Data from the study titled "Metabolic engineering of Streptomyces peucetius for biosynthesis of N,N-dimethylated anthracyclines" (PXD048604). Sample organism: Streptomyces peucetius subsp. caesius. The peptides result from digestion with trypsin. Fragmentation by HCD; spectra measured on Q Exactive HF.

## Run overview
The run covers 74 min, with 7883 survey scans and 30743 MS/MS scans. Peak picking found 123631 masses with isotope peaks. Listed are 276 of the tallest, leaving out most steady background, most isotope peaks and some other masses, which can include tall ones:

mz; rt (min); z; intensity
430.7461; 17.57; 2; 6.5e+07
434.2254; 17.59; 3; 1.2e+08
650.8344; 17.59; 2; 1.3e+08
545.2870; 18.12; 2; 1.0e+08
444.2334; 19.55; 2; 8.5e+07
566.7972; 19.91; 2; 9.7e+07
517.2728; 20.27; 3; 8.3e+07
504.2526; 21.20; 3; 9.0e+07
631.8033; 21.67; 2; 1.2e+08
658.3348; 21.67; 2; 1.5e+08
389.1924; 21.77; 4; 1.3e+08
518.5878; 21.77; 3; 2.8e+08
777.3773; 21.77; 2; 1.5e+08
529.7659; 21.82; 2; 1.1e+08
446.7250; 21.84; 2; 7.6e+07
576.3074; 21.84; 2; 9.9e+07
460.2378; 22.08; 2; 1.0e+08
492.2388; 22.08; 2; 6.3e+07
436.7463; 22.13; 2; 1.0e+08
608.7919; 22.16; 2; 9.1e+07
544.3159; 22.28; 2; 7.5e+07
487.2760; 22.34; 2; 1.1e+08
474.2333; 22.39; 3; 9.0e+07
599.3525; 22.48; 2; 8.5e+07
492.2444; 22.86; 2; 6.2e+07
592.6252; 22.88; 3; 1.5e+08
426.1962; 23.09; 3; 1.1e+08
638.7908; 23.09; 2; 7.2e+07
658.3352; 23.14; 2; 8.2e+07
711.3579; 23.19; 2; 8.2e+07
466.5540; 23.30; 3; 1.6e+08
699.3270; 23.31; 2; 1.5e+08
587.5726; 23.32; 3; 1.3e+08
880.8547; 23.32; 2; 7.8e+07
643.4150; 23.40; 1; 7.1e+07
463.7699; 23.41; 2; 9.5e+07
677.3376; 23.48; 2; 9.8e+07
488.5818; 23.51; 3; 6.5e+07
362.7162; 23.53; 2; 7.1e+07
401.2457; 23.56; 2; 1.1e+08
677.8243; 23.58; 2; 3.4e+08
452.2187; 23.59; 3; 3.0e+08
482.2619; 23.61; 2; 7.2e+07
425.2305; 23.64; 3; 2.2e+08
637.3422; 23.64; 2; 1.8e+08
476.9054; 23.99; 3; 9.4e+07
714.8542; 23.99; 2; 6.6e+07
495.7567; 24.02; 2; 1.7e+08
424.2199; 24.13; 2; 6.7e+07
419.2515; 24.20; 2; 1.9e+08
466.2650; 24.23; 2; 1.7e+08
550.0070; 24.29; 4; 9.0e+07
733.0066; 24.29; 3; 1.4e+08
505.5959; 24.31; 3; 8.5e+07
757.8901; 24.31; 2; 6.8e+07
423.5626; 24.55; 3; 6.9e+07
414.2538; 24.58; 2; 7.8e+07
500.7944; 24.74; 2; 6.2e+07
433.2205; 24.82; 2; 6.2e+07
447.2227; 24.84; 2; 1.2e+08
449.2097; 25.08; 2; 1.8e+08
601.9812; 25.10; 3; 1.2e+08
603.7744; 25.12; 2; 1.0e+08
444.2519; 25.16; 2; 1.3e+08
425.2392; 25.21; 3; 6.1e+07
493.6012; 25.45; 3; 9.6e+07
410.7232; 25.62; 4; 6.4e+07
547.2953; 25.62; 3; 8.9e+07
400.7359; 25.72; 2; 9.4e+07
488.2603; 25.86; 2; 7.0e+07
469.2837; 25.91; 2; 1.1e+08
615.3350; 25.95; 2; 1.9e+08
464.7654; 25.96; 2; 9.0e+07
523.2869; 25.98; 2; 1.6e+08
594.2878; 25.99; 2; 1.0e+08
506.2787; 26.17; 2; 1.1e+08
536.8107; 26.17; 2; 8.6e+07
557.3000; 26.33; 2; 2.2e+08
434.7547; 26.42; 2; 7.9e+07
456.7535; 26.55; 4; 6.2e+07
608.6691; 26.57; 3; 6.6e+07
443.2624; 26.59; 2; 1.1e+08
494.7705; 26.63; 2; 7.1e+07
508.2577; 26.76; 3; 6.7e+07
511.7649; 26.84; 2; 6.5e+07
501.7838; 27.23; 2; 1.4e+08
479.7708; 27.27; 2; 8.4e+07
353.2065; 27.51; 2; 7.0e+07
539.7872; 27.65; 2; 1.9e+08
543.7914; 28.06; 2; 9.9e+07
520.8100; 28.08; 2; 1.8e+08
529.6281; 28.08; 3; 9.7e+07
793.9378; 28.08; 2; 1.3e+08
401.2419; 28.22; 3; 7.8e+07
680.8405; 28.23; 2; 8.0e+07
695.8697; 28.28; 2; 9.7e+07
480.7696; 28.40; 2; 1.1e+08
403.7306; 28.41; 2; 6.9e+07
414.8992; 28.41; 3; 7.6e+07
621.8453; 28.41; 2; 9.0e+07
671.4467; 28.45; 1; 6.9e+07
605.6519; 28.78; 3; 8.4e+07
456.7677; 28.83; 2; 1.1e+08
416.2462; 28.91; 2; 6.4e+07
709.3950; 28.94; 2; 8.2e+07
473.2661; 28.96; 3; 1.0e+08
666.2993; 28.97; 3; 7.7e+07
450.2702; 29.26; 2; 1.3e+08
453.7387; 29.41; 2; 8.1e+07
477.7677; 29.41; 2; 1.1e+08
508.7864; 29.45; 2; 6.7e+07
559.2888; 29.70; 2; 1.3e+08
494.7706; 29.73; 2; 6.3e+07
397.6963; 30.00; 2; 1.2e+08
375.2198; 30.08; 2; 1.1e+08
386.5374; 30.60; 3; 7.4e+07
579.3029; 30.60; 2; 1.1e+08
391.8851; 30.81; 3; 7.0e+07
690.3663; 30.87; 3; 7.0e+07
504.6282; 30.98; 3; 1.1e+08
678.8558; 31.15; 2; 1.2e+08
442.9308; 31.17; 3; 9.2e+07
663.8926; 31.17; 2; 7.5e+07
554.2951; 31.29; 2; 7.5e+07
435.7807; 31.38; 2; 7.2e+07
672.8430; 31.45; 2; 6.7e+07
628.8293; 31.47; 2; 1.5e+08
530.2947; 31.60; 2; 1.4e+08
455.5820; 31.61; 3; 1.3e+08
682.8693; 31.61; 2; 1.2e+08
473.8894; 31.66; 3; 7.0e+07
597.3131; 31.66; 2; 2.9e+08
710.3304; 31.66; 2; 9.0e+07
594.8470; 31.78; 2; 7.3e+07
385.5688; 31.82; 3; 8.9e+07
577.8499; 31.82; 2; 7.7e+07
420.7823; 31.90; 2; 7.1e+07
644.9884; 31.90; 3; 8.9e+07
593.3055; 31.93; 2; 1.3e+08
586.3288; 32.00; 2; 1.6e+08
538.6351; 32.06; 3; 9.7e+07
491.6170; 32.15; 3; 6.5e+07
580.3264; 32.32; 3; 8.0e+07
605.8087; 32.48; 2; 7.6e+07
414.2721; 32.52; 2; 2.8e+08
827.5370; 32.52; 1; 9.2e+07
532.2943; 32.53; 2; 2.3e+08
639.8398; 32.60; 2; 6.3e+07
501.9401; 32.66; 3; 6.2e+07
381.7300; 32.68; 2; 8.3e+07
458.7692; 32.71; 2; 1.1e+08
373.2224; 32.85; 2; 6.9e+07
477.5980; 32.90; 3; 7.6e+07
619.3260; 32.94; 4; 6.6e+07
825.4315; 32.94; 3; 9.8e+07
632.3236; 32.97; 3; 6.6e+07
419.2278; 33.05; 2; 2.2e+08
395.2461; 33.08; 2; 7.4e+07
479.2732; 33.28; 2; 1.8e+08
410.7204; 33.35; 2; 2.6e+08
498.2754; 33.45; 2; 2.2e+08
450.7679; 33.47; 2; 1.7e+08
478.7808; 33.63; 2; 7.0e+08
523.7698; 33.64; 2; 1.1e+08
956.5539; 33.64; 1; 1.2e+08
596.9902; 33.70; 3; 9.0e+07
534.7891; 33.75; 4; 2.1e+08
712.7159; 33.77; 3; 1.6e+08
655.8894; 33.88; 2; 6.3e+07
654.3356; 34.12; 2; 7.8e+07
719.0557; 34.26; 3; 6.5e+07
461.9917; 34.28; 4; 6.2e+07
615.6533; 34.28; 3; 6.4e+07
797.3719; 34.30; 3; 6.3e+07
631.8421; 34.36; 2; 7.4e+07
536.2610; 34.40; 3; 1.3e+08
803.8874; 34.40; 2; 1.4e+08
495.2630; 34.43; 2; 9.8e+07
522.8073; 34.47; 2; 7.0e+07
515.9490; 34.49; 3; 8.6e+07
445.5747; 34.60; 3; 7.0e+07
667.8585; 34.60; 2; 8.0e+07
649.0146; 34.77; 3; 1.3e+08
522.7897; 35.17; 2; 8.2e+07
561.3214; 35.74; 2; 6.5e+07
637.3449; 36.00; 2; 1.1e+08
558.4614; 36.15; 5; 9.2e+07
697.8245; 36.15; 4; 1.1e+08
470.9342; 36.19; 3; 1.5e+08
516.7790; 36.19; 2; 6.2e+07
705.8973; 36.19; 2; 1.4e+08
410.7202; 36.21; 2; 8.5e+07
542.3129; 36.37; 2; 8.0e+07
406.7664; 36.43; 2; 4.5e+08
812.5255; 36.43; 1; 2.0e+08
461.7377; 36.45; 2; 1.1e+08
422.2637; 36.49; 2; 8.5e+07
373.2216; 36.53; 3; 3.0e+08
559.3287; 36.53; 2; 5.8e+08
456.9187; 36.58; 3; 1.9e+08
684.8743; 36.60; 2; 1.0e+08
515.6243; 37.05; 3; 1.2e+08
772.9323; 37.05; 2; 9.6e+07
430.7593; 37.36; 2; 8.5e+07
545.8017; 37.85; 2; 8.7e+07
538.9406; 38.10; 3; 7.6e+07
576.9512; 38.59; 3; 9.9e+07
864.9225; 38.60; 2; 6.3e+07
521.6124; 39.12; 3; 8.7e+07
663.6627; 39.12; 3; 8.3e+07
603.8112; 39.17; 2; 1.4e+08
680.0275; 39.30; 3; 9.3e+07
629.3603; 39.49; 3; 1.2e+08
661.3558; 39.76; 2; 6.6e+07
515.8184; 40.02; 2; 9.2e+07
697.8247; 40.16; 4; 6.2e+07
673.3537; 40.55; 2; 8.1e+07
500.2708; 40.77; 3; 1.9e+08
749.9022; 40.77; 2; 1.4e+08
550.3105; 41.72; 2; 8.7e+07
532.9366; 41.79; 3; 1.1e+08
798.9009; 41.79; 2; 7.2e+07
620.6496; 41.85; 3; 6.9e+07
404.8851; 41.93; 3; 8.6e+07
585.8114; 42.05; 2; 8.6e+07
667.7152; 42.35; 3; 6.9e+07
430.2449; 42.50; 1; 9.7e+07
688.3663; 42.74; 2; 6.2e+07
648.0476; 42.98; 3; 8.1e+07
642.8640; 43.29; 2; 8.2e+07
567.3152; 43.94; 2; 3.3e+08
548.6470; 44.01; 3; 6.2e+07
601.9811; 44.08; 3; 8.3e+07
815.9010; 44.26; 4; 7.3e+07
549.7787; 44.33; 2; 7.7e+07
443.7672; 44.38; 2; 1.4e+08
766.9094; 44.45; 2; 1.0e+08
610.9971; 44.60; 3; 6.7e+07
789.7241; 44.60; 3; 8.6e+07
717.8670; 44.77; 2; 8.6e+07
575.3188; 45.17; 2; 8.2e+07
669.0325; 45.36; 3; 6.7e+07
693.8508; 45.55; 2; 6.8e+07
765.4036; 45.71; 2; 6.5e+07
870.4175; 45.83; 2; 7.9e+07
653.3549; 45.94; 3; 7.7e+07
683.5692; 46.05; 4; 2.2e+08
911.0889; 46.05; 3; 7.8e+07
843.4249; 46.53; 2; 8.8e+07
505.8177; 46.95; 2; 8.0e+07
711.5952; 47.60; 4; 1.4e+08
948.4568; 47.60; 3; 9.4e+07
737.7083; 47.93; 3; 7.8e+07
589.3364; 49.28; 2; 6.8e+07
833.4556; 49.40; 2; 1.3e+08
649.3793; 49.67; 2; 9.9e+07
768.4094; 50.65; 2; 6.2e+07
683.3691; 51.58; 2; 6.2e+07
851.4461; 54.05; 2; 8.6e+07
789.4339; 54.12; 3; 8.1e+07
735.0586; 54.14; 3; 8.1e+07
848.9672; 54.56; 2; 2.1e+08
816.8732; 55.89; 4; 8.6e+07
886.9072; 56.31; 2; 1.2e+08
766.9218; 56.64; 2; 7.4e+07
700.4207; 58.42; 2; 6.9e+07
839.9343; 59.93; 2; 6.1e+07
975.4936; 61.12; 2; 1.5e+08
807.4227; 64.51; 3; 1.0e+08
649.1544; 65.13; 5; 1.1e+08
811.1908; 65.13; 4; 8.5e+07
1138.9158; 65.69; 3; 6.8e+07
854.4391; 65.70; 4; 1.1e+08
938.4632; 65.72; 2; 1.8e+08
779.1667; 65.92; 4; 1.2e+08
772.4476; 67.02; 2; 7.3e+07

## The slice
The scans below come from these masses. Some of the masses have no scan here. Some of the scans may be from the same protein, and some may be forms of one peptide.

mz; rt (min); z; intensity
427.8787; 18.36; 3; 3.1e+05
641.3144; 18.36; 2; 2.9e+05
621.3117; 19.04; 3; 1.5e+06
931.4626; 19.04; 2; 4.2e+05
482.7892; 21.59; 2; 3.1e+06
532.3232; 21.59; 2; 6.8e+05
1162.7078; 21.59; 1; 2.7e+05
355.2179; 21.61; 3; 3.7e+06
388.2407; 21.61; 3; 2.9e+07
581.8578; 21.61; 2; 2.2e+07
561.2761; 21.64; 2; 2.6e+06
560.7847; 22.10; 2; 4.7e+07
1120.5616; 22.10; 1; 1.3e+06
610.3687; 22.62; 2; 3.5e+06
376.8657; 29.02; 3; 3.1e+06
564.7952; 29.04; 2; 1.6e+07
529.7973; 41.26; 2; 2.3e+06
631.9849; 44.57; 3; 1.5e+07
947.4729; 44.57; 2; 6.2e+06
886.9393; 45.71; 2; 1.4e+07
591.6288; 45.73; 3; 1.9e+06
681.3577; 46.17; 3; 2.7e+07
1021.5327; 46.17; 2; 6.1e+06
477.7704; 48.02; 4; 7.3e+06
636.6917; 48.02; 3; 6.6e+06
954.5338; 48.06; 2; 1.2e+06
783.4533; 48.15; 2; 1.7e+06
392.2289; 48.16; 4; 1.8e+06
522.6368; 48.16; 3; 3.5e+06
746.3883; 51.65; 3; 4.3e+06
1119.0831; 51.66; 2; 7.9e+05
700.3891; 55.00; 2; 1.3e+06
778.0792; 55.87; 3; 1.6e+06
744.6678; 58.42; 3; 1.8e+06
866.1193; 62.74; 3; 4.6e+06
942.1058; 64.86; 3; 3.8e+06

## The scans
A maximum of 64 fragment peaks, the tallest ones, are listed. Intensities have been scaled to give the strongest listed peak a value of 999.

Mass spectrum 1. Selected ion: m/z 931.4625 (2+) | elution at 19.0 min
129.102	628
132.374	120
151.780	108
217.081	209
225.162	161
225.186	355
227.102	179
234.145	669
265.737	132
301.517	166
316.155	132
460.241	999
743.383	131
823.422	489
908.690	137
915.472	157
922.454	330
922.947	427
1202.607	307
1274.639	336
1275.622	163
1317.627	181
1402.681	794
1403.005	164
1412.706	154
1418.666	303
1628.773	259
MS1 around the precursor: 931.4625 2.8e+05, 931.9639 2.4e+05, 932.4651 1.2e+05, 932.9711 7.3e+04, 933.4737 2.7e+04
Identified fragments: 234.145 y2; 460.241 y4; 1202.607 y10; 1317.627 y11; 1418.666 y12; 823.422 y14^2; 217.081 b2; 316.155 b3; 1274.639 b11; 1402.681 b12; 1628.773 b14; 129.102 y1-18; 922.454 prec-18^2; 922.947 prec-17^2; 227.102 int PE
What it could be: {"TDVKTDVRTEEQPESK": "99%"}

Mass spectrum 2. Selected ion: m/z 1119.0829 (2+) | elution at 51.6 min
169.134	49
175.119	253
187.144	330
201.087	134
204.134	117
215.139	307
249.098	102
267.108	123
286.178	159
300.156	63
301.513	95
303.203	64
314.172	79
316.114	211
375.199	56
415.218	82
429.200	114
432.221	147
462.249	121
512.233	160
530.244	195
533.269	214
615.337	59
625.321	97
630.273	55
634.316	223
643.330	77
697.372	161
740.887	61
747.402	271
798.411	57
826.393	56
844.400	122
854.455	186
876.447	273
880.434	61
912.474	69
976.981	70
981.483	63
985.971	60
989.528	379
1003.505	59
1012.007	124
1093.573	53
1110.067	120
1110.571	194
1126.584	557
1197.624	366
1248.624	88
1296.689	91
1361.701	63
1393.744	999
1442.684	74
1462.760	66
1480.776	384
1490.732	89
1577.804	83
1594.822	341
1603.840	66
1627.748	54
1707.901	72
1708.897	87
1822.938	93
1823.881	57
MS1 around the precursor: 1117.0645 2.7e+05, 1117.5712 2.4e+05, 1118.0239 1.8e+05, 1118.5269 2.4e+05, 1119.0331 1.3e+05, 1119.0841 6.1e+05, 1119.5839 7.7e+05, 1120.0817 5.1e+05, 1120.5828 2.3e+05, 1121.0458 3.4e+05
Identified fragments: 175.119 y1; 375.199 y3; 432.221 y4; 533.269 y5; 634.316 y6; 747.402 y7; 876.447 y8; 989.528 y9; 1126.584 y10; 1197.624 y11; 1296.689 y12; 1393.744 y13; 697.372 y13^2; 1480.776 y14; 740.887 y14^2; 1594.822 y15; 1707.901 y16; 854.455 y16^2; 1822.938 y17; 1012.007 y19^2; 215.139 b2; 286.178 b3; 415.218 b4; 530.244 b5; 643.330 b6; 844.400 b8; 1248.624 b12; 1361.701 b13; 1603.840 b15; 1462.760 y14-18; 1577.804 y15-17; 1003.505 y19-17^2; 512.233 b5-18; 625.321 b6-18; 826.393 b8-18; 187.144 a2; 615.337 a6; 1110.067 prec-18^2; 1110.571 prec-17^2; 201.087 int AE; 314.172 int LAE; 316.114 int AED; 429.200 int LAED; 1708.897 y16 M+1
What it could be: {"TLAEDLNSPVAHLELTTGAER": "99%"}

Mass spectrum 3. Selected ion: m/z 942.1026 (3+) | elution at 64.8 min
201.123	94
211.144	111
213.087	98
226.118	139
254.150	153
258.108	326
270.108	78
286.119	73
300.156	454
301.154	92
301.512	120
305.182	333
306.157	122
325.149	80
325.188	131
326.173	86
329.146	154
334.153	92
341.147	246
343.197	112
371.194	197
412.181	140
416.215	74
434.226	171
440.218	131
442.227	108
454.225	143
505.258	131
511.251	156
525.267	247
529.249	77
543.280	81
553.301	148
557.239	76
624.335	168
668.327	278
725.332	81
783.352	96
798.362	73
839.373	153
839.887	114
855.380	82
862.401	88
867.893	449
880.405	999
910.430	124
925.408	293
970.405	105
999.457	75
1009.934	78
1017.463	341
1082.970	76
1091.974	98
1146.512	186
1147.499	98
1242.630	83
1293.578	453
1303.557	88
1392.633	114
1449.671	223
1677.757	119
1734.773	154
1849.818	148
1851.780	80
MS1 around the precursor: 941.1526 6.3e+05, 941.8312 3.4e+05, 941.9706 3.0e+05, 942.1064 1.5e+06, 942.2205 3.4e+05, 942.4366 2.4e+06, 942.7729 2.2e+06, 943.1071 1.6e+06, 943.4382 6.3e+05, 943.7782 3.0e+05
Identified fragments: 305.182 y3; 434.226 y4; 505.258 y5; 668.327 y6; 783.352 y7; 880.405 y8; 1017.463 y9; 1146.512 y10; 1293.578 y11; 1392.633 y12; 1449.671 y13; 725.332 y13^2; 1677.757 y15; 839.373 y15^2; 1734.773 y16; 867.893 y16^2; 1849.818 y17; 925.408 y17^2; 1091.974 y19^2; 300.156 b3; 371.194 b4; 442.227 b5; 543.280 b6; 416.215 y4-18; 862.401 y8-18; 999.457 y9-18; 1009.934 y18-17^2; 1082.970 y19-18^2; 525.267 b6-18; 624.335 b7-18; 343.197 a4; 201.123 int TV; 213.087 int PD; 258.108 int ADA; 270.108 int N(+0.98)GP; 329.146 int ADAA; 334.153 int FW
What it could be: {"LADAATVFWN(+0.98)GPMGVFEHPDYAEGTK": "90%"}

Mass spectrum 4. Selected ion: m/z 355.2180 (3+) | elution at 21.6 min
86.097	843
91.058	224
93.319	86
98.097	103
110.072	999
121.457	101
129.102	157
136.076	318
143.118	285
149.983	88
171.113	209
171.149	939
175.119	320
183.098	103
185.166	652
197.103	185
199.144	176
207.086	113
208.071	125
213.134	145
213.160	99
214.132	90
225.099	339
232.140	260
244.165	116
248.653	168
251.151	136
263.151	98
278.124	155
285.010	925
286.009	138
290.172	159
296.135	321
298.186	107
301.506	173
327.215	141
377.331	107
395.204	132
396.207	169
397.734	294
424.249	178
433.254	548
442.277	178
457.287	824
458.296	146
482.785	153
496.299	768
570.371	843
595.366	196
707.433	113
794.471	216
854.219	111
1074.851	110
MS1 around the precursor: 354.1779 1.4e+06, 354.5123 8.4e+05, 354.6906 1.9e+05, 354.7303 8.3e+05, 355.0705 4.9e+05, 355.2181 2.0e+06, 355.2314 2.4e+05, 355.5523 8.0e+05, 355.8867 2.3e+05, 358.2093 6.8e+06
Identified fragments: 244.165 y2; 457.287 y4; 570.371 y5; 707.433 y6; 794.471 y7; 397.734 y7^2; 433.254 y8^2; 482.785 y9^2; 199.144 b2; 129.102 y1-18; 424.249 y8-18^2; 171.149 a2; 143.118 int VA-28; 171.113 int VA; 197.103 int SH-28; 207.086 int SH-18; 225.099 int SH; 251.151 int HL; 278.124 int ASH-18; 296.135 int ASH; 327.215 int LGR; 395.204 int VASH; 86.097 imm(L/I); 110.072 imm(H)
What it could be: {"VVASHLGRPK": "99%"}

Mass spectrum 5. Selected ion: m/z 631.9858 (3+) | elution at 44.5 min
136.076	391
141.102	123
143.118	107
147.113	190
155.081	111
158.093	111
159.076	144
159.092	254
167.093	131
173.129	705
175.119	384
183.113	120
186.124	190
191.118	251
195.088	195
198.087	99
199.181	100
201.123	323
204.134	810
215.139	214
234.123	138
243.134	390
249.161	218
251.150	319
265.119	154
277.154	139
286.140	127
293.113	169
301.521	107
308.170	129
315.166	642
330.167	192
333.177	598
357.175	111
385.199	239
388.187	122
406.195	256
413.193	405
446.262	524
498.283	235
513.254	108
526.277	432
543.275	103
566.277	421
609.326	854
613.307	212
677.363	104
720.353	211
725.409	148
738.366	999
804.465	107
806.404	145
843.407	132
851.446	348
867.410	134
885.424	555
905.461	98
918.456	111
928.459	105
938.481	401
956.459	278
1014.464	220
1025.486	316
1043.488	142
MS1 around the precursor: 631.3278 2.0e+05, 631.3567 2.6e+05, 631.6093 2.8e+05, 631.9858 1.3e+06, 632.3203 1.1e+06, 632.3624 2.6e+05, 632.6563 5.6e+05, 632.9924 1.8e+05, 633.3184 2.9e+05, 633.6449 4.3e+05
Identified fragments: 147.113 y1; 204.134 y2; 333.177 y3; 167.093 y3^2; 446.262 y4; 609.326 y5; 738.366 y6; 851.446 y7; 938.481 y8; 413.193 b4; 526.277 b5; 613.307 b6; 885.424 b10; 956.459 b11; 1043.488 b12; 186.124 y2-18; 315.166 y3-18; 720.353 y6-18; 867.410 b10-18; 1025.486 b12-18; 191.118 a2; 385.199 a4; 498.283 a5; 928.459 a11; 159.076 int TG; 173.129 int IS-28; 183.113 int IS-18; 195.088 int GH; 201.123 int IS; 215.139 int LE-28; 243.134 int LE; 249.161 int YL-28; 251.150 int HI; 265.119 int EY-28; 277.154 int YL; 293.113 int EY; 308.170 int GHI; 330.167 int SLE; 388.187 int LEY-18; 406.195 int LEY; 136.076 imm(Y)
What it could be: {"AFGHISTGGGASLEYLEGK": "99%"}

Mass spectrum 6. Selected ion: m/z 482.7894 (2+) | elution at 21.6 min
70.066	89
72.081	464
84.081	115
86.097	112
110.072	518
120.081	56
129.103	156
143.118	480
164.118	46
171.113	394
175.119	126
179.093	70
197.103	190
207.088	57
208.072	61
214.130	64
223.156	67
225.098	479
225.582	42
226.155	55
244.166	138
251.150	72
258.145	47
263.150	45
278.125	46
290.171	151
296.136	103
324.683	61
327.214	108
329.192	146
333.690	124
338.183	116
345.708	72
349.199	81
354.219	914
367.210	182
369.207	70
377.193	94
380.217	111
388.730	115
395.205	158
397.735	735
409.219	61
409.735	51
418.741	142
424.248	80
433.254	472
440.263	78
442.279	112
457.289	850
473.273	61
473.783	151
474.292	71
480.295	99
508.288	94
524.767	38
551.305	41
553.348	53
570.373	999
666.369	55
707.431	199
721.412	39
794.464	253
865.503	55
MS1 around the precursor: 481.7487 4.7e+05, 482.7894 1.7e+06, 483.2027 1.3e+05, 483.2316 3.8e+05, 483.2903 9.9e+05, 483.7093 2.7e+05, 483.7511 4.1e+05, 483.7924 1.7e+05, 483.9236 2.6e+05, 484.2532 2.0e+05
Compared with scan 4, this peptide measures about 99.07 Da lighter. The two peak together, so the shorter may have broken off the longer in the ion source. Recurring here: scan 4's y2, y4, y5, y6, y7, y7^2 and y8^2.
Identified fragments: 244.166 y2; 457.289 y4; 570.373 y5; 707.431 y6; 354.219 y6^2; 794.464 y7; 397.735 y7^2; 865.503 y8; 433.254 y8^2; 171.113 b2; 258.145 b3; 395.205 b4; 508.288 b5; 721.412 b7; 409.735 b8^2; 129.103 y1-18; 226.155 y2-18; 440.263 y4-17; 553.348 y5-17; 345.708 y6-17^2; 388.730 y7-18^2; 424.248 y8-18^2; 377.193 b4-18; 143.118 a2; 367.210 a4; 480.295 a5; 473.783 prec-18^2; 197.103 int SH-28; 207.088 int SH-18; 214.130 int GR; 223.156 int HL-28; 225.098 int SH; 251.150 int HL; 278.125 int ASH-18; 296.136 int ASH; 327.214 int LGR; 338.183 int SHL; 409.219 int ASHL; 70.066 imm(P); 72.081 imm(V); 84.081 imm(K-17); 86.097 imm(L/I); 110.072 imm(H)
What it could be: {"VASHLGRPK": "99%"}

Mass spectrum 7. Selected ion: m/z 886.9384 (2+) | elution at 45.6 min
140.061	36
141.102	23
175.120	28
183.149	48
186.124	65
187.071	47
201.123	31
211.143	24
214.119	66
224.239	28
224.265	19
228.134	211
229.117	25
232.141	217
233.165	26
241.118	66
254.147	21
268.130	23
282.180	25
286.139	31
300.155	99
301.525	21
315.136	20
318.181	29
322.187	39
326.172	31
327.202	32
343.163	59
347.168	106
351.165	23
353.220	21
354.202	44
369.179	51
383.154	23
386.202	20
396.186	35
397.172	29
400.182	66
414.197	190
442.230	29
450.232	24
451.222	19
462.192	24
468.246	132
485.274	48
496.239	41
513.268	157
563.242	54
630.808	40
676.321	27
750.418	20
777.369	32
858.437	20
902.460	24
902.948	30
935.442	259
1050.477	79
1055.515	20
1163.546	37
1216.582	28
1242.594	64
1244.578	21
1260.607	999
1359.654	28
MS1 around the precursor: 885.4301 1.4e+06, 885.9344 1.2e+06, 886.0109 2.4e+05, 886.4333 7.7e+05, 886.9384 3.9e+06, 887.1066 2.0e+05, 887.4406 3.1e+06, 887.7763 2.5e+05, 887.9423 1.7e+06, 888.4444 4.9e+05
Identified fragments: 175.120 y1; 232.141 y2; 347.168 y3; 462.192 y4; 563.242 y5; 676.321 y6; 777.369 y7; 935.442 y9; 1050.477 y10; 1163.546 y11; 1260.607 y12; 630.808 y12^2; 1359.654 y13; 187.071 b2; 300.155 b3; 414.197 b4; 513.268 b5; 1242.594 y12-18; 396.186 b4-18; 397.172 b4-17; 496.239 b5-17; 386.202 a4; 485.274 a5; 183.149 int PL-28; 186.124 int NV-28; 201.123 int DL-28; 211.143 int PL; 214.119 int NV; 228.134 int LN; 229.117 int DL; 286.139 int LDG; 326.172 int PLD; 327.202 int LNV; 343.163 int DLN; 442.230 int DLNV
What it could be: {"ADLNVPLDGTTITDDGR": "99%"}

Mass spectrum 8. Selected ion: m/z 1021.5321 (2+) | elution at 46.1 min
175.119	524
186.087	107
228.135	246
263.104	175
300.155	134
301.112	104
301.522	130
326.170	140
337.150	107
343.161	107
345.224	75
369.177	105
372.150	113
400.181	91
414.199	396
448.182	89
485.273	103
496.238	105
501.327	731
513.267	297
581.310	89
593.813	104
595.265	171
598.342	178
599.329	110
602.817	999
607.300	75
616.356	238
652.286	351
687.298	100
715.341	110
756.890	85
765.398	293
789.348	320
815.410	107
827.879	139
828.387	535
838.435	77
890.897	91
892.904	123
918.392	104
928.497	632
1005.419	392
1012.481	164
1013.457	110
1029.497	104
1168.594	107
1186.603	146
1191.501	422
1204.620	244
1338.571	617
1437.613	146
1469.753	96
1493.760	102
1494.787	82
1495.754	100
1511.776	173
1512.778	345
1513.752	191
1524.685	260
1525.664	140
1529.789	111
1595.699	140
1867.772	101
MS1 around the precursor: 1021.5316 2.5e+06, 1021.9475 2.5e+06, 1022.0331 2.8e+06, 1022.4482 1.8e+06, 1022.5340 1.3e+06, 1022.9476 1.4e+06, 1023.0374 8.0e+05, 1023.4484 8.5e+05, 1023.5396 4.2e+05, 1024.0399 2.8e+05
Against scan 7, the neutral mass is about 269.19 Da heavier. Shared peaks include that scan's b3, b4, b5 and y1. Moved by the same mass, divided by the ion's charge: scan 7's y2 to 501.327 (y4 here), y3 to 616.356 (y5 here), y9 to 1204.620 (y11 here), y12 to 1529.789 (y14 here), y12^2 to 765.398 (y14^2 here).
Identified fragments: 175.119 y1; 501.327 y4; 616.356 y5; 1204.620 y11; 602.817 y11^2; 1529.789 y14; 765.398 y14^2; 928.497 y17^2; 300.155 b3; 414.199 b4; 513.267 b5; 838.435 b8; 598.342 y5-18; 599.329 y5-17; 815.410 y7-17; 1186.603 y11-18; 593.813 y11-18^2; 1511.776 y14-18; 1512.778 y14-17; 756.890 y14-17^2; 496.238 b5-17; 485.273 a5; 228.135 int LN; 326.170 int PLD; 343.161 int DLN
What it could be: {"ADLNVPLDGTTITDDGRIR": "90%"}
Probable co-eluting peptide: FDGQASVFWSEHGPC(+57.02)YR, 2+, precursor 1021.95. Ions: 263.104 b2; 448.182 b4; 595.265 y4; 652.286 y5; 789.348 y6; 918.392 y7; 1005.419 y8; 1191.501 y9; 1338.571 y10; 1595.699 y13

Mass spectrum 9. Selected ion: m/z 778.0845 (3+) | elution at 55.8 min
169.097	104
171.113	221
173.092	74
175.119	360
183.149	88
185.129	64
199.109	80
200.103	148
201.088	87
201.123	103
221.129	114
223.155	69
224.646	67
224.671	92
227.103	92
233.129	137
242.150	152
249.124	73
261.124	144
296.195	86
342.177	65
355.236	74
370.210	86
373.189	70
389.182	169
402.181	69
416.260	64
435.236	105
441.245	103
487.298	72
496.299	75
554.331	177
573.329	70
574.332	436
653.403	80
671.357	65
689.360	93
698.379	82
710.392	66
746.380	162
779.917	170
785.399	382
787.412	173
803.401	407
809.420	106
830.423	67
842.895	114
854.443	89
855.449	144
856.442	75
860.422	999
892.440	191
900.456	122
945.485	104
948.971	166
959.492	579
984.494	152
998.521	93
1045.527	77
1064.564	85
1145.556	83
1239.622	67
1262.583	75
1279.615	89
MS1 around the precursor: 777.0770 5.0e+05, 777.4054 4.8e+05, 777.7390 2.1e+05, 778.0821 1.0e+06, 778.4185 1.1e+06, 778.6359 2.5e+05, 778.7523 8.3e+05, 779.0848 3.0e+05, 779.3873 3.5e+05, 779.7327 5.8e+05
Identified fragments: 175.119 y1; 416.260 y4; 487.298 y5; 574.332 y6; 689.360 y7; 746.380 y8; 803.401 y9; 860.422 y10; 959.492 y11; 171.113 b2; 242.150 b3; 370.210 b4; 441.245 b5; 554.331 b6; 653.403 b7; 785.399 y9-18; 169.097 int PA; 185.129 int AL; 200.103 int AQ; 201.123 int TV; 221.129 int FT-28; 249.124 int FT
What it could be: {"AVAQALVDSPAFTVVGGGDSAAAVR at M+3": "99%"}

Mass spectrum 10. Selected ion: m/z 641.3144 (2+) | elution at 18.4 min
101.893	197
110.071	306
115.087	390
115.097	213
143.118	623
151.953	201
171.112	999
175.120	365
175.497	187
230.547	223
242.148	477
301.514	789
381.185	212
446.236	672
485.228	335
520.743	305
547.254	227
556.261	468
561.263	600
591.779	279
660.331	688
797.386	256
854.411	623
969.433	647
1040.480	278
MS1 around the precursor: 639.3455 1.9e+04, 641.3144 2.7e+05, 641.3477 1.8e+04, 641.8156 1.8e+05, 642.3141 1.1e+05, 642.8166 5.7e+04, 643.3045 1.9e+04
Identified fragments: 175.120 y1; 446.236 y4; 561.263 y5; 660.331 y6; 797.386 y7; 854.411 y8; 969.433 y9; 1040.480 y10; 520.743 y10^2; 556.261 y11^2; 591.779 y12^2; 171.112 b2; 242.148 b3; 485.228 b6; 547.254 y11-18^2; 143.118 a2; 110.071 imm(H)
What it could be: {"VAAADGHVDAAER": "99%"}

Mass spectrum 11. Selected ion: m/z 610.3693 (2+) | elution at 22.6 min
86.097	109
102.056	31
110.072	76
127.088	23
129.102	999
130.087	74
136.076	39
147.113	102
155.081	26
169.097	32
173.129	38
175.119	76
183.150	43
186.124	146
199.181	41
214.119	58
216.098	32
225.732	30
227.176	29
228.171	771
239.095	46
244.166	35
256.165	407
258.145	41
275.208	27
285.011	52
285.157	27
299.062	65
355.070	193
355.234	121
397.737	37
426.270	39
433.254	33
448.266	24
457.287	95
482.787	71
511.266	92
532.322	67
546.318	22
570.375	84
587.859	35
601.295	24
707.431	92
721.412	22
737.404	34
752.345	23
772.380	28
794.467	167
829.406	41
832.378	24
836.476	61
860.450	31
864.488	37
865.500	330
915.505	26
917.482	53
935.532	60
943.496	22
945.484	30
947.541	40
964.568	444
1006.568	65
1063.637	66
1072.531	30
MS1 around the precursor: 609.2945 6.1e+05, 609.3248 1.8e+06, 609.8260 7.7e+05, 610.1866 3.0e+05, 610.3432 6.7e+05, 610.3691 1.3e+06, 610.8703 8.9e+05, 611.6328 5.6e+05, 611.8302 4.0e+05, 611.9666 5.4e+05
Relative to scan 4, the neutral mass is about 156.09 Da heavier. Shared peaks include that scan's y2, y4, y5, y6, y7, y7^2, y8^2 and y9^2. Moved by the same mass: scan 4's b2 to 355.234 (b3 here).
Identified fragments: 147.113 y1; 244.166 y2; 457.287 y4; 570.375 y5; 707.431 y6; 794.467 y7; 397.737 y7^2; 865.500 y8; 433.254 y8^2; 964.568 y9; 482.787 y9^2; 1063.637 y10; 532.322 y10^2; 256.165 b2; 355.234 b3; 426.270 b4; 130.087 y1-17; 947.541 y9-17; 129.102 a1; 228.171 a2; 258.145 int VAS; 86.097 imm(L/I); 110.072 imm(H)
What it could be: {"(+57.02)-VVVASHLGRPK": "75%"}

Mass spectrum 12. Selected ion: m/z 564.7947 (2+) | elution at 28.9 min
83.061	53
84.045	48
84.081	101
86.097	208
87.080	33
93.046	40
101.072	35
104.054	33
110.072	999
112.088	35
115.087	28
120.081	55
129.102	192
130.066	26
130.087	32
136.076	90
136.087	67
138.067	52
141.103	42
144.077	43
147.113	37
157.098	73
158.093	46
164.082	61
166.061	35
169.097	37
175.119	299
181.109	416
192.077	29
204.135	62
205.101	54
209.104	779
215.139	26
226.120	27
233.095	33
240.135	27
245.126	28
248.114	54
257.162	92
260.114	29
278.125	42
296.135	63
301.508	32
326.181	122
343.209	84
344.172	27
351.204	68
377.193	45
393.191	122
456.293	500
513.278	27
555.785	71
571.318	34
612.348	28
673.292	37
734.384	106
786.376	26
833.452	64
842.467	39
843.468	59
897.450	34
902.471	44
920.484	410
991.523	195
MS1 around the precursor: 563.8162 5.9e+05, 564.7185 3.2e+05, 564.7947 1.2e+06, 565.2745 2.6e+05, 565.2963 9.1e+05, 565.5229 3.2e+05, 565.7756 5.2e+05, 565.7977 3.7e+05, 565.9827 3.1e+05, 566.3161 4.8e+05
Identified fragments: 175.119 y1; 343.209 y3; 456.293 y4; 571.318 y5; 734.384 y6; 833.452 y7; 920.484 y8; 991.523 y9; 209.104 b2; 296.135 b3; 673.292 b6; 786.376 b7; 158.093 y1-17; 326.181 y3-17; 902.471 y8-18; 278.125 b3-18; 377.193 b4-18; 181.109 a2; 555.785 prec-18^2; 141.103 int PA-28; 169.097 int PA; 86.097 imm(L/I); 110.072 imm(H); 112.088 imm(R-17); 136.076 imm(Y)
What it could be: {"HASVYDLPAR": "99%"}

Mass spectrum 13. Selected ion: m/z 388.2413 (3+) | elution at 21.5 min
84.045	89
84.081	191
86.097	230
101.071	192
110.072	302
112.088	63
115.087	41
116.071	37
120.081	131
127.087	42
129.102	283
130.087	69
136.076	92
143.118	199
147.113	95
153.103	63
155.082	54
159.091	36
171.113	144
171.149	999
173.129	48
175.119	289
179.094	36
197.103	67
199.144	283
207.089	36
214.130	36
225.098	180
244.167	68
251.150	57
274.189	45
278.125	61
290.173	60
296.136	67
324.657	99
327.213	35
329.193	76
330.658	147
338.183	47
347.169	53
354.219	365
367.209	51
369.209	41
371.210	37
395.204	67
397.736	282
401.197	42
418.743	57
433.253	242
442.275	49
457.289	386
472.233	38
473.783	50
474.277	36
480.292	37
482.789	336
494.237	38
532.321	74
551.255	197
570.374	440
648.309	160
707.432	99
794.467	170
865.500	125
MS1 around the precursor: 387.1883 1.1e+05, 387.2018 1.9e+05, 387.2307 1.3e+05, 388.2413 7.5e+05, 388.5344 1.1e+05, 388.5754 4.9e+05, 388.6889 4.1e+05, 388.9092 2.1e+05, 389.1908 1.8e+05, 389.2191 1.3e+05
Against scan 4, the neutral mass is about 99.07 Da heavier. The two peak together, so the shorter may have broken off the longer in the ion source. Recurring here: scan 4's y2, y4, y5, y6, y7, y7^2, y8^2 and y9^2.
Identified fragments: 147.113 y1; 244.167 y2; 457.289 y4; 570.374 y5; 707.432 y6; 354.219 y6^2; 794.467 y7; 397.736 y7^2; 865.500 y8; 433.253 y8^2; 482.789 y9^2; 532.321 y10^2; 199.144 b2; 129.102 y1-18; 130.087 y1-17; 473.783 y9-18^2; 474.277 y9-17^2; 171.149 a2; 143.118 int VA-28; 171.113 int VA; 197.103 int SH-28; 207.089 int SH-18; 214.130 int GR; 225.098 int SH; 251.150 int HL; 278.125 int ASH-18; 296.136 int ASH; 327.213 int LGR; 338.183 int SHL; 395.204 int VASH; 84.081 imm(K-17); 86.097 imm(L/I); 110.072 imm(H); 112.088 imm(R-17)
What it could be: {"VVVASHLGRPK": "99%"}

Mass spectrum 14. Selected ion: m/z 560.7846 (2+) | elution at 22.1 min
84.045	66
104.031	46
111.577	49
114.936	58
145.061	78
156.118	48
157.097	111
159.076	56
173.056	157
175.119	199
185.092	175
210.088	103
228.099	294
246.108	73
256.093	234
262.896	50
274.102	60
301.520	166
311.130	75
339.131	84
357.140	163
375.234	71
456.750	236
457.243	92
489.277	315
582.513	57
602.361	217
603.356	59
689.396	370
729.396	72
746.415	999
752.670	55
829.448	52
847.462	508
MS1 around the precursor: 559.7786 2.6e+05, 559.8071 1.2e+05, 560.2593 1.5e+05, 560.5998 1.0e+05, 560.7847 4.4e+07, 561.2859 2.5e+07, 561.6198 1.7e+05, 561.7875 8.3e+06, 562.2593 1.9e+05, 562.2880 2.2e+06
Identified fragments: 175.119 y1; 375.234 y3; 489.277 y4; 602.361 y5; 689.396 y6; 746.415 y7; 847.462 y8; 173.056 b2; 274.102 b3; 829.448 y8-18; 256.093 b3-18; 357.140 b4-18; 145.061 a2; 246.108 a3; 159.076 int GT
What it could be: {"DGTTGSINTVR": "99%"}

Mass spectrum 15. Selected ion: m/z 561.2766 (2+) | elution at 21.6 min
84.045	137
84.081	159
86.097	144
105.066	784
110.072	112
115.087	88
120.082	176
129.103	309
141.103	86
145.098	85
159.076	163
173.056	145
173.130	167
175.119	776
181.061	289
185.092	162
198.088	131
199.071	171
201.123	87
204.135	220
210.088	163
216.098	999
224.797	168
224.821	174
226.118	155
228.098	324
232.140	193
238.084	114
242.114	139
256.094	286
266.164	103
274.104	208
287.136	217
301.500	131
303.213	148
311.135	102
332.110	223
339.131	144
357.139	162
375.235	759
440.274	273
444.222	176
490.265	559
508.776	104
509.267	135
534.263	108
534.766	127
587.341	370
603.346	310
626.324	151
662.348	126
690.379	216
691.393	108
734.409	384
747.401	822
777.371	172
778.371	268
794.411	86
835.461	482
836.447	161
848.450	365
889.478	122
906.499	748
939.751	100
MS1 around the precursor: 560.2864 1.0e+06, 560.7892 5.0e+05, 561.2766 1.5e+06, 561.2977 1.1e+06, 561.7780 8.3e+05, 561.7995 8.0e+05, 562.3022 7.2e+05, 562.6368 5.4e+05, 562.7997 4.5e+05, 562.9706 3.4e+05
Against scan 14, the neutral mass is about 0.98 Da heavier. Shared peaks include that scan's b2, b3, y1 and y3. Moved by the same mass: that scan's y4 to 490.265, y5 to 603.346, y6 to 690.379, y7 to 747.401, y8 to 848.450.
Identified fragments: 175.119 y1; 375.235 y3; 490.265 y4; 603.346 y5; 690.379 y6; 747.401 y7; 848.450 y8; 173.056 b2; 274.104 b3; 256.094 b3-18; 357.139 b4-18; 86.097 imm(L/I)
What it could be: {"DGTTGSIN(+0.98)TVR": "99%"}

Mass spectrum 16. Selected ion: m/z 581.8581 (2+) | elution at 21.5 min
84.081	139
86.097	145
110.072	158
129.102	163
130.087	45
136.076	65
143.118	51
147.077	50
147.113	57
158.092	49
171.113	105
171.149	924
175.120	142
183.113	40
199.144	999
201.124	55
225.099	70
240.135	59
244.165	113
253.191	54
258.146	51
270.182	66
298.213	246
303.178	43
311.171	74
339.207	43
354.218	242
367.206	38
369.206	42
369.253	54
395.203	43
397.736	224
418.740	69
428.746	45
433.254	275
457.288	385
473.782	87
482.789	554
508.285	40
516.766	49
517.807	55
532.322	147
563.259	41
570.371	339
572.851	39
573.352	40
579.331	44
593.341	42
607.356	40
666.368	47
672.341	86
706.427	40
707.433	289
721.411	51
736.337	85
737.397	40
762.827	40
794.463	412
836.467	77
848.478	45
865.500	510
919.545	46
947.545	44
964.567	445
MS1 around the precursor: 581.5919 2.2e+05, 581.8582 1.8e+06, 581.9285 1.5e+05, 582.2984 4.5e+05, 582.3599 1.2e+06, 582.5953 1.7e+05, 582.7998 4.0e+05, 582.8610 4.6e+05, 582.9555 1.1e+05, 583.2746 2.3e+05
The same neutral mass as scan 13, in a different charge state and at about the same time. Shared peaks include scan 13's y6, y6^2, y7, y7^2, y8, y8^2, y9^2 and y10^2.
Identified fragments: 147.113 y1; 244.165 y2; 457.288 y4; 570.371 y5; 707.433 y6; 354.218 y6^2; 794.463 y7; 397.736 y7^2; 865.500 y8; 433.254 y8^2; 964.567 y9; 482.789 y9^2; 532.322 y10^2; 199.144 b2; 298.213 b3; 369.253 b4; 593.341 b6; 706.427 b7; 919.545 b9; 129.102 y1-18; 130.087 y1-17; 848.478 y8-17; 947.545 y9-17; 473.782 y9-18^2; 171.149 a2; 572.851 prec-18^2; 143.118 int VA-28; 171.113 int VA; 225.099 int SH; 240.135 int VAS-18; 258.146 int VAS; 270.182 int VVA; 395.203 int VASH; 84.081 imm(K-17); 86.097 imm(L/I); 110.072 imm(H); 573.352 prec-18^2 M+1
What it could be: {"VVVASHLGRPK": "99%"}

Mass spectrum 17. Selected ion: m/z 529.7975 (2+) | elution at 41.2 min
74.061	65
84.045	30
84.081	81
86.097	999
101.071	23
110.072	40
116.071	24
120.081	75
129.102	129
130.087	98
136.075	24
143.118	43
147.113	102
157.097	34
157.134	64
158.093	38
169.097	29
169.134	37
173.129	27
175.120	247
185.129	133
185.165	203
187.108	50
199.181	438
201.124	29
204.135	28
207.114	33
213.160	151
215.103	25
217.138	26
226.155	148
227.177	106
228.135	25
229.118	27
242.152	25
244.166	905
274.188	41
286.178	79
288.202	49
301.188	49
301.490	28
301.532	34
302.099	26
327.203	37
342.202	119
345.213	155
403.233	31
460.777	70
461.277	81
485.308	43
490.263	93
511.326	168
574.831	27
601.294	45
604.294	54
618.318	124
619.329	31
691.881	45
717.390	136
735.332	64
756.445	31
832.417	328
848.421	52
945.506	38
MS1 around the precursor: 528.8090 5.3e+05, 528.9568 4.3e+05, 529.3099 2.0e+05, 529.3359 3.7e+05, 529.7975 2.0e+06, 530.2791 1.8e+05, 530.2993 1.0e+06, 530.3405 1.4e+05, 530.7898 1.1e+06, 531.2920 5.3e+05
Identified fragments: 175.120 y1; 403.233 y3; 490.263 y4; 618.318 y5; 717.390 y6; 832.417 y7; 945.506 y8; 227.177 b2; 342.202 b3; 158.093 y1-17; 601.294 y5-17; 199.181 a2; 173.129 int SL-28; 187.108 int DV-28; 201.124 int SL; 215.103 int DV; 228.135 int VQ; 229.118 int LD; 84.045 imm(Q-17); 86.097 imm(L/I); 101.071 imm(Q)
What it could be: {"LLDVQSLDR": "99%"}

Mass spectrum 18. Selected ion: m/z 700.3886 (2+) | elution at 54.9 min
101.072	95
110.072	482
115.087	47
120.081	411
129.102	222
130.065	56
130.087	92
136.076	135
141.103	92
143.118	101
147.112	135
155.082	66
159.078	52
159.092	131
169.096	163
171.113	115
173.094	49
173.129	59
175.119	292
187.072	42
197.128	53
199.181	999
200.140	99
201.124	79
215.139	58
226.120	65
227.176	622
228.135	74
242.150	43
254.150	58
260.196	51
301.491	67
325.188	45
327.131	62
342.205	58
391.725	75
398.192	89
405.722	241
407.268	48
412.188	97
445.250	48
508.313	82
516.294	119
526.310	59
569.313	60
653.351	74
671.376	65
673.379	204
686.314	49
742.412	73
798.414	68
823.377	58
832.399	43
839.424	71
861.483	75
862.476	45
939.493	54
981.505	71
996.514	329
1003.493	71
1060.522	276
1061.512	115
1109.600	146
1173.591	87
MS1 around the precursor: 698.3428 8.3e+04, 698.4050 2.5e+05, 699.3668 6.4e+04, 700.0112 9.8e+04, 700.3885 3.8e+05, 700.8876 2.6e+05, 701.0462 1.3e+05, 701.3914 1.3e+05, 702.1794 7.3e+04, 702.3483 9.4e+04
Identified fragments: 147.112 y1; 260.196 y2; 407.268 y3; 508.313 y4; 671.376 y5; 742.412 y6; 1003.493 y9; 1060.522 y10; 1173.591 y11; 227.176 b2; 129.102 y1-18; 130.087 y1-17; 939.493 y9-64; 996.514 y10-64; 1109.600 y11-64; 199.181 a2; 228.135 int IGG; 412.188 int YTF; 120.081 imm(F); 136.076 imm(Y)
What it could be: {"ILIGGGM(+15.99)AYTFLK": "70%", "LLIGGGM(+15.99)AYTFLK": "25%"}
The sequence fits with Ile and with Leu.

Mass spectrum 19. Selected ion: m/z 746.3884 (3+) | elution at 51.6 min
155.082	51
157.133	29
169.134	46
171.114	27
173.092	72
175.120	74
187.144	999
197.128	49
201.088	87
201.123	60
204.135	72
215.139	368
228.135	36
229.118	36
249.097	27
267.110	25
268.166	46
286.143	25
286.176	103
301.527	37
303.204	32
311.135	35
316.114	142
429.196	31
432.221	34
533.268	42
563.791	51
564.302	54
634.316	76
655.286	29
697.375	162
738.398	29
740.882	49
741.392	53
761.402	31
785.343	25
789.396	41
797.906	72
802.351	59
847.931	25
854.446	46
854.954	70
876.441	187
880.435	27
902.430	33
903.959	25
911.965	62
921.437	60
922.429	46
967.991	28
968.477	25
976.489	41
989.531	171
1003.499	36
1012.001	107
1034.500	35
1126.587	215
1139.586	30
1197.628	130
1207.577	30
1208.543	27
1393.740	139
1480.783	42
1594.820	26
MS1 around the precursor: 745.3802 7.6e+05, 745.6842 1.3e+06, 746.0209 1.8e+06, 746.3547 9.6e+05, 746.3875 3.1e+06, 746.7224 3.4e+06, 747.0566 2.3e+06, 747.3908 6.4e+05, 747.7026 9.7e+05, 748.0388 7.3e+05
Same neutral mass as scan 2, in a different charge state and at about the same time. Shared peaks include that scan's y11, y13, y13^2, y14, y14^2, y15, y16^2 and y19^2.
Identified fragments: 175.120 y1; 432.221 y4; 533.268 y5; 634.316 y6; 876.441 y8; 989.531 y9; 1126.587 y10; 563.791 y10^2; 1197.628 y11; 1393.740 y13; 697.375 y13^2; 1480.783 y14; 740.882 y14^2; 1594.820 y15; 797.906 y15^2; 854.446 y16^2; 911.965 y17^2; 976.489 y18^2; 1012.001 y19^2; 215.139 b2; 286.176 b3; 789.396 y15-17^2; 967.991 y18-17^2; 1003.499 y19-17^2; 197.128 b2-18; 268.166 b3-18; 187.144 a2; 171.114 int VA; 173.092 int AE-28; 201.088 int AE; 201.123 int DL-28; 228.135 int LN; 229.118 int DL; 316.114 int AED; 429.196 int LAED; 854.954 y16^2 M+1
What it could be: {"TLAEDLNSPVAHLELTTGAER": "99%"}

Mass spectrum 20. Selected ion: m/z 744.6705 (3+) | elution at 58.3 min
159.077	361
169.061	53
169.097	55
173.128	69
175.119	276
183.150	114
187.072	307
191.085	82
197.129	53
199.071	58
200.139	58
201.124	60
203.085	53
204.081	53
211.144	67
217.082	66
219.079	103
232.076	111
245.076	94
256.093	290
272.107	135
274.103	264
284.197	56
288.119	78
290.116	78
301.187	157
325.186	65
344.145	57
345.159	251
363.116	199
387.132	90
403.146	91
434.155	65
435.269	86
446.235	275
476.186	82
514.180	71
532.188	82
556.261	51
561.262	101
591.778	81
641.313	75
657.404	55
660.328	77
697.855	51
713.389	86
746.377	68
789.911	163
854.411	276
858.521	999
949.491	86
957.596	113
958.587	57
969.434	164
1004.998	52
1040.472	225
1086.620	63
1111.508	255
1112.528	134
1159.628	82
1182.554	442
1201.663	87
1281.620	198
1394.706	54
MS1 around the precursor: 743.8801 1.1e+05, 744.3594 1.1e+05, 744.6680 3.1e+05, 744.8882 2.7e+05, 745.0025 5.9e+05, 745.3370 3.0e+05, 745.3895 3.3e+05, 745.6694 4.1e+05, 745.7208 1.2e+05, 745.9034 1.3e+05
Relative to scan 10, this peptide measures about 950.38 Da heavier. Shared peaks include that scan's y4, y5, y6, y8, y9, y10, y11^2 and y12^2.
Identified fragments: 175.119 y1; 446.235 y4; 561.262 y5; 660.328 y6; 854.411 y8; 969.434 y9; 1040.472 y10; 1111.508 y11; 556.261 y11^2; 1182.554 y12; 591.778 y12^2; 1281.620 y13; 641.313 y13^2; 1394.706 y14; 697.855 y14^2; 187.072 b2; 274.103 b3; 476.186 b5; 169.061 b2-18; 256.093 b3-18; 387.132 b4-18; 159.077 a2; 191.085 int SM-28; 203.085 int MA; 204.081 int C(+57.02)A-28; 219.079 int SM; 232.076 int C(+57.02)A; 272.107 int ASM-18; 284.197 int ALV; 290.116 int ASM; 345.159 int C(+57.02)AL; 363.116 int AMC(+57.02); 434.155 int AMC(+57.02)A
What it could be: {"DASMAMC(+57.02)ALVAAADGHVDAAER": "99%"}
Probable co-eluting peptide: TGEDEVPNLVLFR, 2+, precursor 744.89. Ions: 288.119 b3; 403.146 b4; 435.269 y3; 532.188 b5; 858.521 y7; 1201.663 y10

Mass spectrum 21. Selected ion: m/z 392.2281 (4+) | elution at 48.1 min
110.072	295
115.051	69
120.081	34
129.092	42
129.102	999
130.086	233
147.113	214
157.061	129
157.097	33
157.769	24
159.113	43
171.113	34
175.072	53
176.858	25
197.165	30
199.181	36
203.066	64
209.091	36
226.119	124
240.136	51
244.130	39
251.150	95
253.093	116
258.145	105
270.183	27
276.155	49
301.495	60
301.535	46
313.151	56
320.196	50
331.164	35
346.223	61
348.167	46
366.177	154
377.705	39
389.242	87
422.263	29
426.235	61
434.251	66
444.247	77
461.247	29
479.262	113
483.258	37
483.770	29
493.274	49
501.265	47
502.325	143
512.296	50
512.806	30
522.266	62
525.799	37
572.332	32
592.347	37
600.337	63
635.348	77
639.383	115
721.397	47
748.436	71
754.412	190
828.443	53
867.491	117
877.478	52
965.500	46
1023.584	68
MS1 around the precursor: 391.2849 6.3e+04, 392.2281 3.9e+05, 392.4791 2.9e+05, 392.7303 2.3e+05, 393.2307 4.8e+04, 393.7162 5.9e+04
Identified fragments: 147.113 y1; 276.155 y2; 389.242 y3; 502.325 y4; 639.383 y5; 320.196 y5^2; 754.412 y6; 377.705 y6^2; 867.491 y7; 434.251 y7^2; 1023.584 y9; 512.296 y9^2; 422.263 y11^3; 600.337 b6; 129.102 y1-18; 130.086 y1-17; 258.145 y2-18; 159.113 a2; 270.183 int LGV; 313.151 int SDK-18; 331.164 int SDK; 366.177 int IDH; 444.247 int SDKL; 479.262 int IDHL; 493.274 int HLLE; 110.072 imm(H)
What it could be: {"VSDKLGVIDHLLEK": "99%"}

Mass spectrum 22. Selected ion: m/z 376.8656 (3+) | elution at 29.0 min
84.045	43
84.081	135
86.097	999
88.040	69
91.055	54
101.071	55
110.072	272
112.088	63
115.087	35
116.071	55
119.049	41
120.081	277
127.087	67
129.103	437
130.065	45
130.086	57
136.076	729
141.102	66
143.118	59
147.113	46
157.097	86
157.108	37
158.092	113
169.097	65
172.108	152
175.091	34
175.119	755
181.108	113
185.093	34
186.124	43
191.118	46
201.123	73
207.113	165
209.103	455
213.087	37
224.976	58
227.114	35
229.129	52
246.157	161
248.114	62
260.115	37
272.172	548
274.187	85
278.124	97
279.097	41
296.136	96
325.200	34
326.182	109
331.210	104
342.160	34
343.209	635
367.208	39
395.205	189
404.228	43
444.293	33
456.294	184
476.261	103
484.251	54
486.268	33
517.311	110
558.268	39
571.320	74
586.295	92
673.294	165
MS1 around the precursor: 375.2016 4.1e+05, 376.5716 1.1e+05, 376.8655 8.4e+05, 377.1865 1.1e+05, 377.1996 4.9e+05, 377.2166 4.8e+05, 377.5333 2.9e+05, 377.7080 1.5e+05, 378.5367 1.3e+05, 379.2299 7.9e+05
Same neutral mass as scan 12, at another charge and at about the same time. Shared peaks include scan 12's b2, b3, b6, y1, y3, y4 and y5.
Identified fragments: 175.119 y1; 246.157 y2; 343.209 y3; 172.108 y3^2; 456.294 y4; 571.320 y5; 209.103 b2; 296.136 b3; 395.205 b4; 558.268 b5; 673.294 b6; 157.108 y1-18; 158.092 y1-17; 229.129 y2-17; 325.200 y3-18; 326.182 y3-17; 278.124 b3-18; 181.108 a2; 367.208 a4; 141.102 int PA-28; 169.097 int PA; 279.097 int YD; 86.097 imm(L/I); 88.040 imm(D); 110.072 imm(H); 112.088 imm(R-17); 136.076 imm(Y)
What it could be: {"HASVYDLPAR": "99%"}

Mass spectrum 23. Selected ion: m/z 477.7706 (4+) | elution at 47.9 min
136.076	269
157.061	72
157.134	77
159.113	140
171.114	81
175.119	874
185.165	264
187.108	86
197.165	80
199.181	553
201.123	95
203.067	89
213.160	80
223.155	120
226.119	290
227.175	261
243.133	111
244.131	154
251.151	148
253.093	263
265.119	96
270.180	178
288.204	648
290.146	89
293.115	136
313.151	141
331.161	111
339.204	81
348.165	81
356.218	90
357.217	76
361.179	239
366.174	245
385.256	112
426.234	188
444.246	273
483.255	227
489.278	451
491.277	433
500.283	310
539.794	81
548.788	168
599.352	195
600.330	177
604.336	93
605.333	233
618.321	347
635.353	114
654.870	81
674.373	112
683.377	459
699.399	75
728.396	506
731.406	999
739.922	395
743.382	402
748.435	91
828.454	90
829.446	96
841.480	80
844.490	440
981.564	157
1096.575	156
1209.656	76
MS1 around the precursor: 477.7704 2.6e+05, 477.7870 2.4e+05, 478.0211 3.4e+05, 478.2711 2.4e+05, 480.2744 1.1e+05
Compared with scan 21, the neutral mass is about 342.17 Da heavier. Shared peaks include that scan's b6. Moved by the same mass, divided by the ion's charge: that scan's y1 to 489.278 (y4 here), y2 to 618.321 (y5 here), y3 to 731.406 (y6 here), y4 to 844.490 (y7 here), y5^2 to 491.277 (y8^2 here).
Identified fragments: 175.119 y1; 290.146 y2; 361.179 y3; 489.278 y4; 618.321 y5; 731.406 y6; 844.490 y7; 491.277 y8^2; 1096.575 y9; 548.788 y9^2; 1209.656 y10; 605.333 y10^2; 654.870 y11^2; 683.377 y12^2; 739.922 y13^2; 187.108 b2; 600.330 b6; 699.399 b7; 674.373 y12-18^2; 159.113 a2; 171.114 int LG; 185.165 int VI-28; 203.067 int SD; 213.160 int VI; 223.155 int HL-28; 243.133 int LE; 244.131 int DK; 251.151 int HL; 253.093 int DH; 270.180 int LGV; 313.151 int SDK-18; 331.161 int SDK; 444.246 int SDKL
What it could be: {"VSDKLGVIDHLLEKADR": "99%"}
Probable co-eluting peptide: LLEVPDLR, 2+, precursor 477.79. Ions: 227.175 b2; 288.204 y2; 356.218 b3; 500.283 y4; 599.352 y5; 728.396 y6; 841.480 y7

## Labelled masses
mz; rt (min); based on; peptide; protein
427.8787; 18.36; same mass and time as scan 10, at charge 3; VAAADGHVDAAER; TerB family tellurite resistance protein (A0ABY6IIB9)
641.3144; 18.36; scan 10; VAAADGHVDAAER; TerB family tellurite resistance protein (A0ABY6IIB9)
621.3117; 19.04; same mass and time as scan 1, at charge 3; TDVKTDVRTEEQPESK; -
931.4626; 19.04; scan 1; TDVKTDVRTEEQPESK; -
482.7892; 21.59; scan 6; VASHLGRPK; pgk
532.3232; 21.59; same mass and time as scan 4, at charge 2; VVASHLGRPK; pgk
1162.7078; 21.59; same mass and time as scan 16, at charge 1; VVVASHLGRPK; pgk
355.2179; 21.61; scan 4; VVASHLGRPK; pgk
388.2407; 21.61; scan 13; VVVASHLGRPK; pgk
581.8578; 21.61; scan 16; VVVASHLGRPK; pgk
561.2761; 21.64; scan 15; DGTTGSIN(+0.98)TVR; -
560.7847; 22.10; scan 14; DGTTGSINTVR; -
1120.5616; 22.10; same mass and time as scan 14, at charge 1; DGTTGSINTVR; -
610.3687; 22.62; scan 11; (+57.02)-VVVASHLGRPK (uncertain); pgk, if the peptide is right
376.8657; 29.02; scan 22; HASVYDLPAR; pgk
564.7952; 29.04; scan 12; HASVYDLPAR; pgk
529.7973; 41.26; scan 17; LLDVQSLDR; -
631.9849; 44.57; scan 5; AFGHISTGGGASLEYLEGK; pgk
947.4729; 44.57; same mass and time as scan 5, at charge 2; AFGHISTGGGASLEYLEGK; pgk
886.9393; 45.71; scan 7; ADLNVPLDGTTITDDGR; pgk
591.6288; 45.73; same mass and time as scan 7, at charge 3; ADLNVPLDGTTITDDGR; pgk
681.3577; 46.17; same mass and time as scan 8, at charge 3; ADLNVPLDGTTITDDGRIR; pgk
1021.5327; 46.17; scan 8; ADLNVPLDGTTITDDGRIR; pgk
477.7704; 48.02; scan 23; VSDKLGVIDHLLEKADR; pgk
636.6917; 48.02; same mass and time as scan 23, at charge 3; VSDKLGVIDHLLEKADR; pgk
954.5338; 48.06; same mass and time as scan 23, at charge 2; VSDKLGVIDHLLEKADR; pgk
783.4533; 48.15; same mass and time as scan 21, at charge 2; VSDKLGVIDHLLEK; pgk
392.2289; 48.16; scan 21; VSDKLGVIDHLLEK; pgk
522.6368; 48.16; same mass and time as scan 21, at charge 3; VSDKLGVIDHLLEK; pgk
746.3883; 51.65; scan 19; TLAEDLNSPVAHLELTTGAER; -
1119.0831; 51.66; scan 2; TLAEDLNSPVAHLELTTGAER; -
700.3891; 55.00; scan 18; ILIGGGM(+15.99)AYTFLK (I or L uncertain); pgk
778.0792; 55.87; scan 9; AVAQALVDSPAFTVVGGGDSAAAVR at M+3; pgk
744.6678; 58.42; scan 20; DASMAMC(+57.02)ALVAAADGHVDAAER; TerB family tellurite resistance protein (A0ABY6IIB9)
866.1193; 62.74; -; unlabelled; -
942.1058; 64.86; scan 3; LADAATVFWN(+0.98)GPMGVFEHPDYAEGTK; pgk

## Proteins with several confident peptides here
- Scans 3, 4, 5, 6, 7, 8, 9, 12, 13, 16, 18, 21, 22 and 23: 12 peptides of Phosphoglycerate kinase (pgk, A0ABY6I3F0). These scans cover residues 21-39, 55-65, 158-167, 203-232, 317-367 and 375-393 of its 403 residues. Scan 11 may belong here too.
- Scans 10 and 20: 2 peptides of TerB family tellurite resistance protein (OGH68_34355, A0ABY6IIB9). These scans cover residues 69-90 of its 188 residues.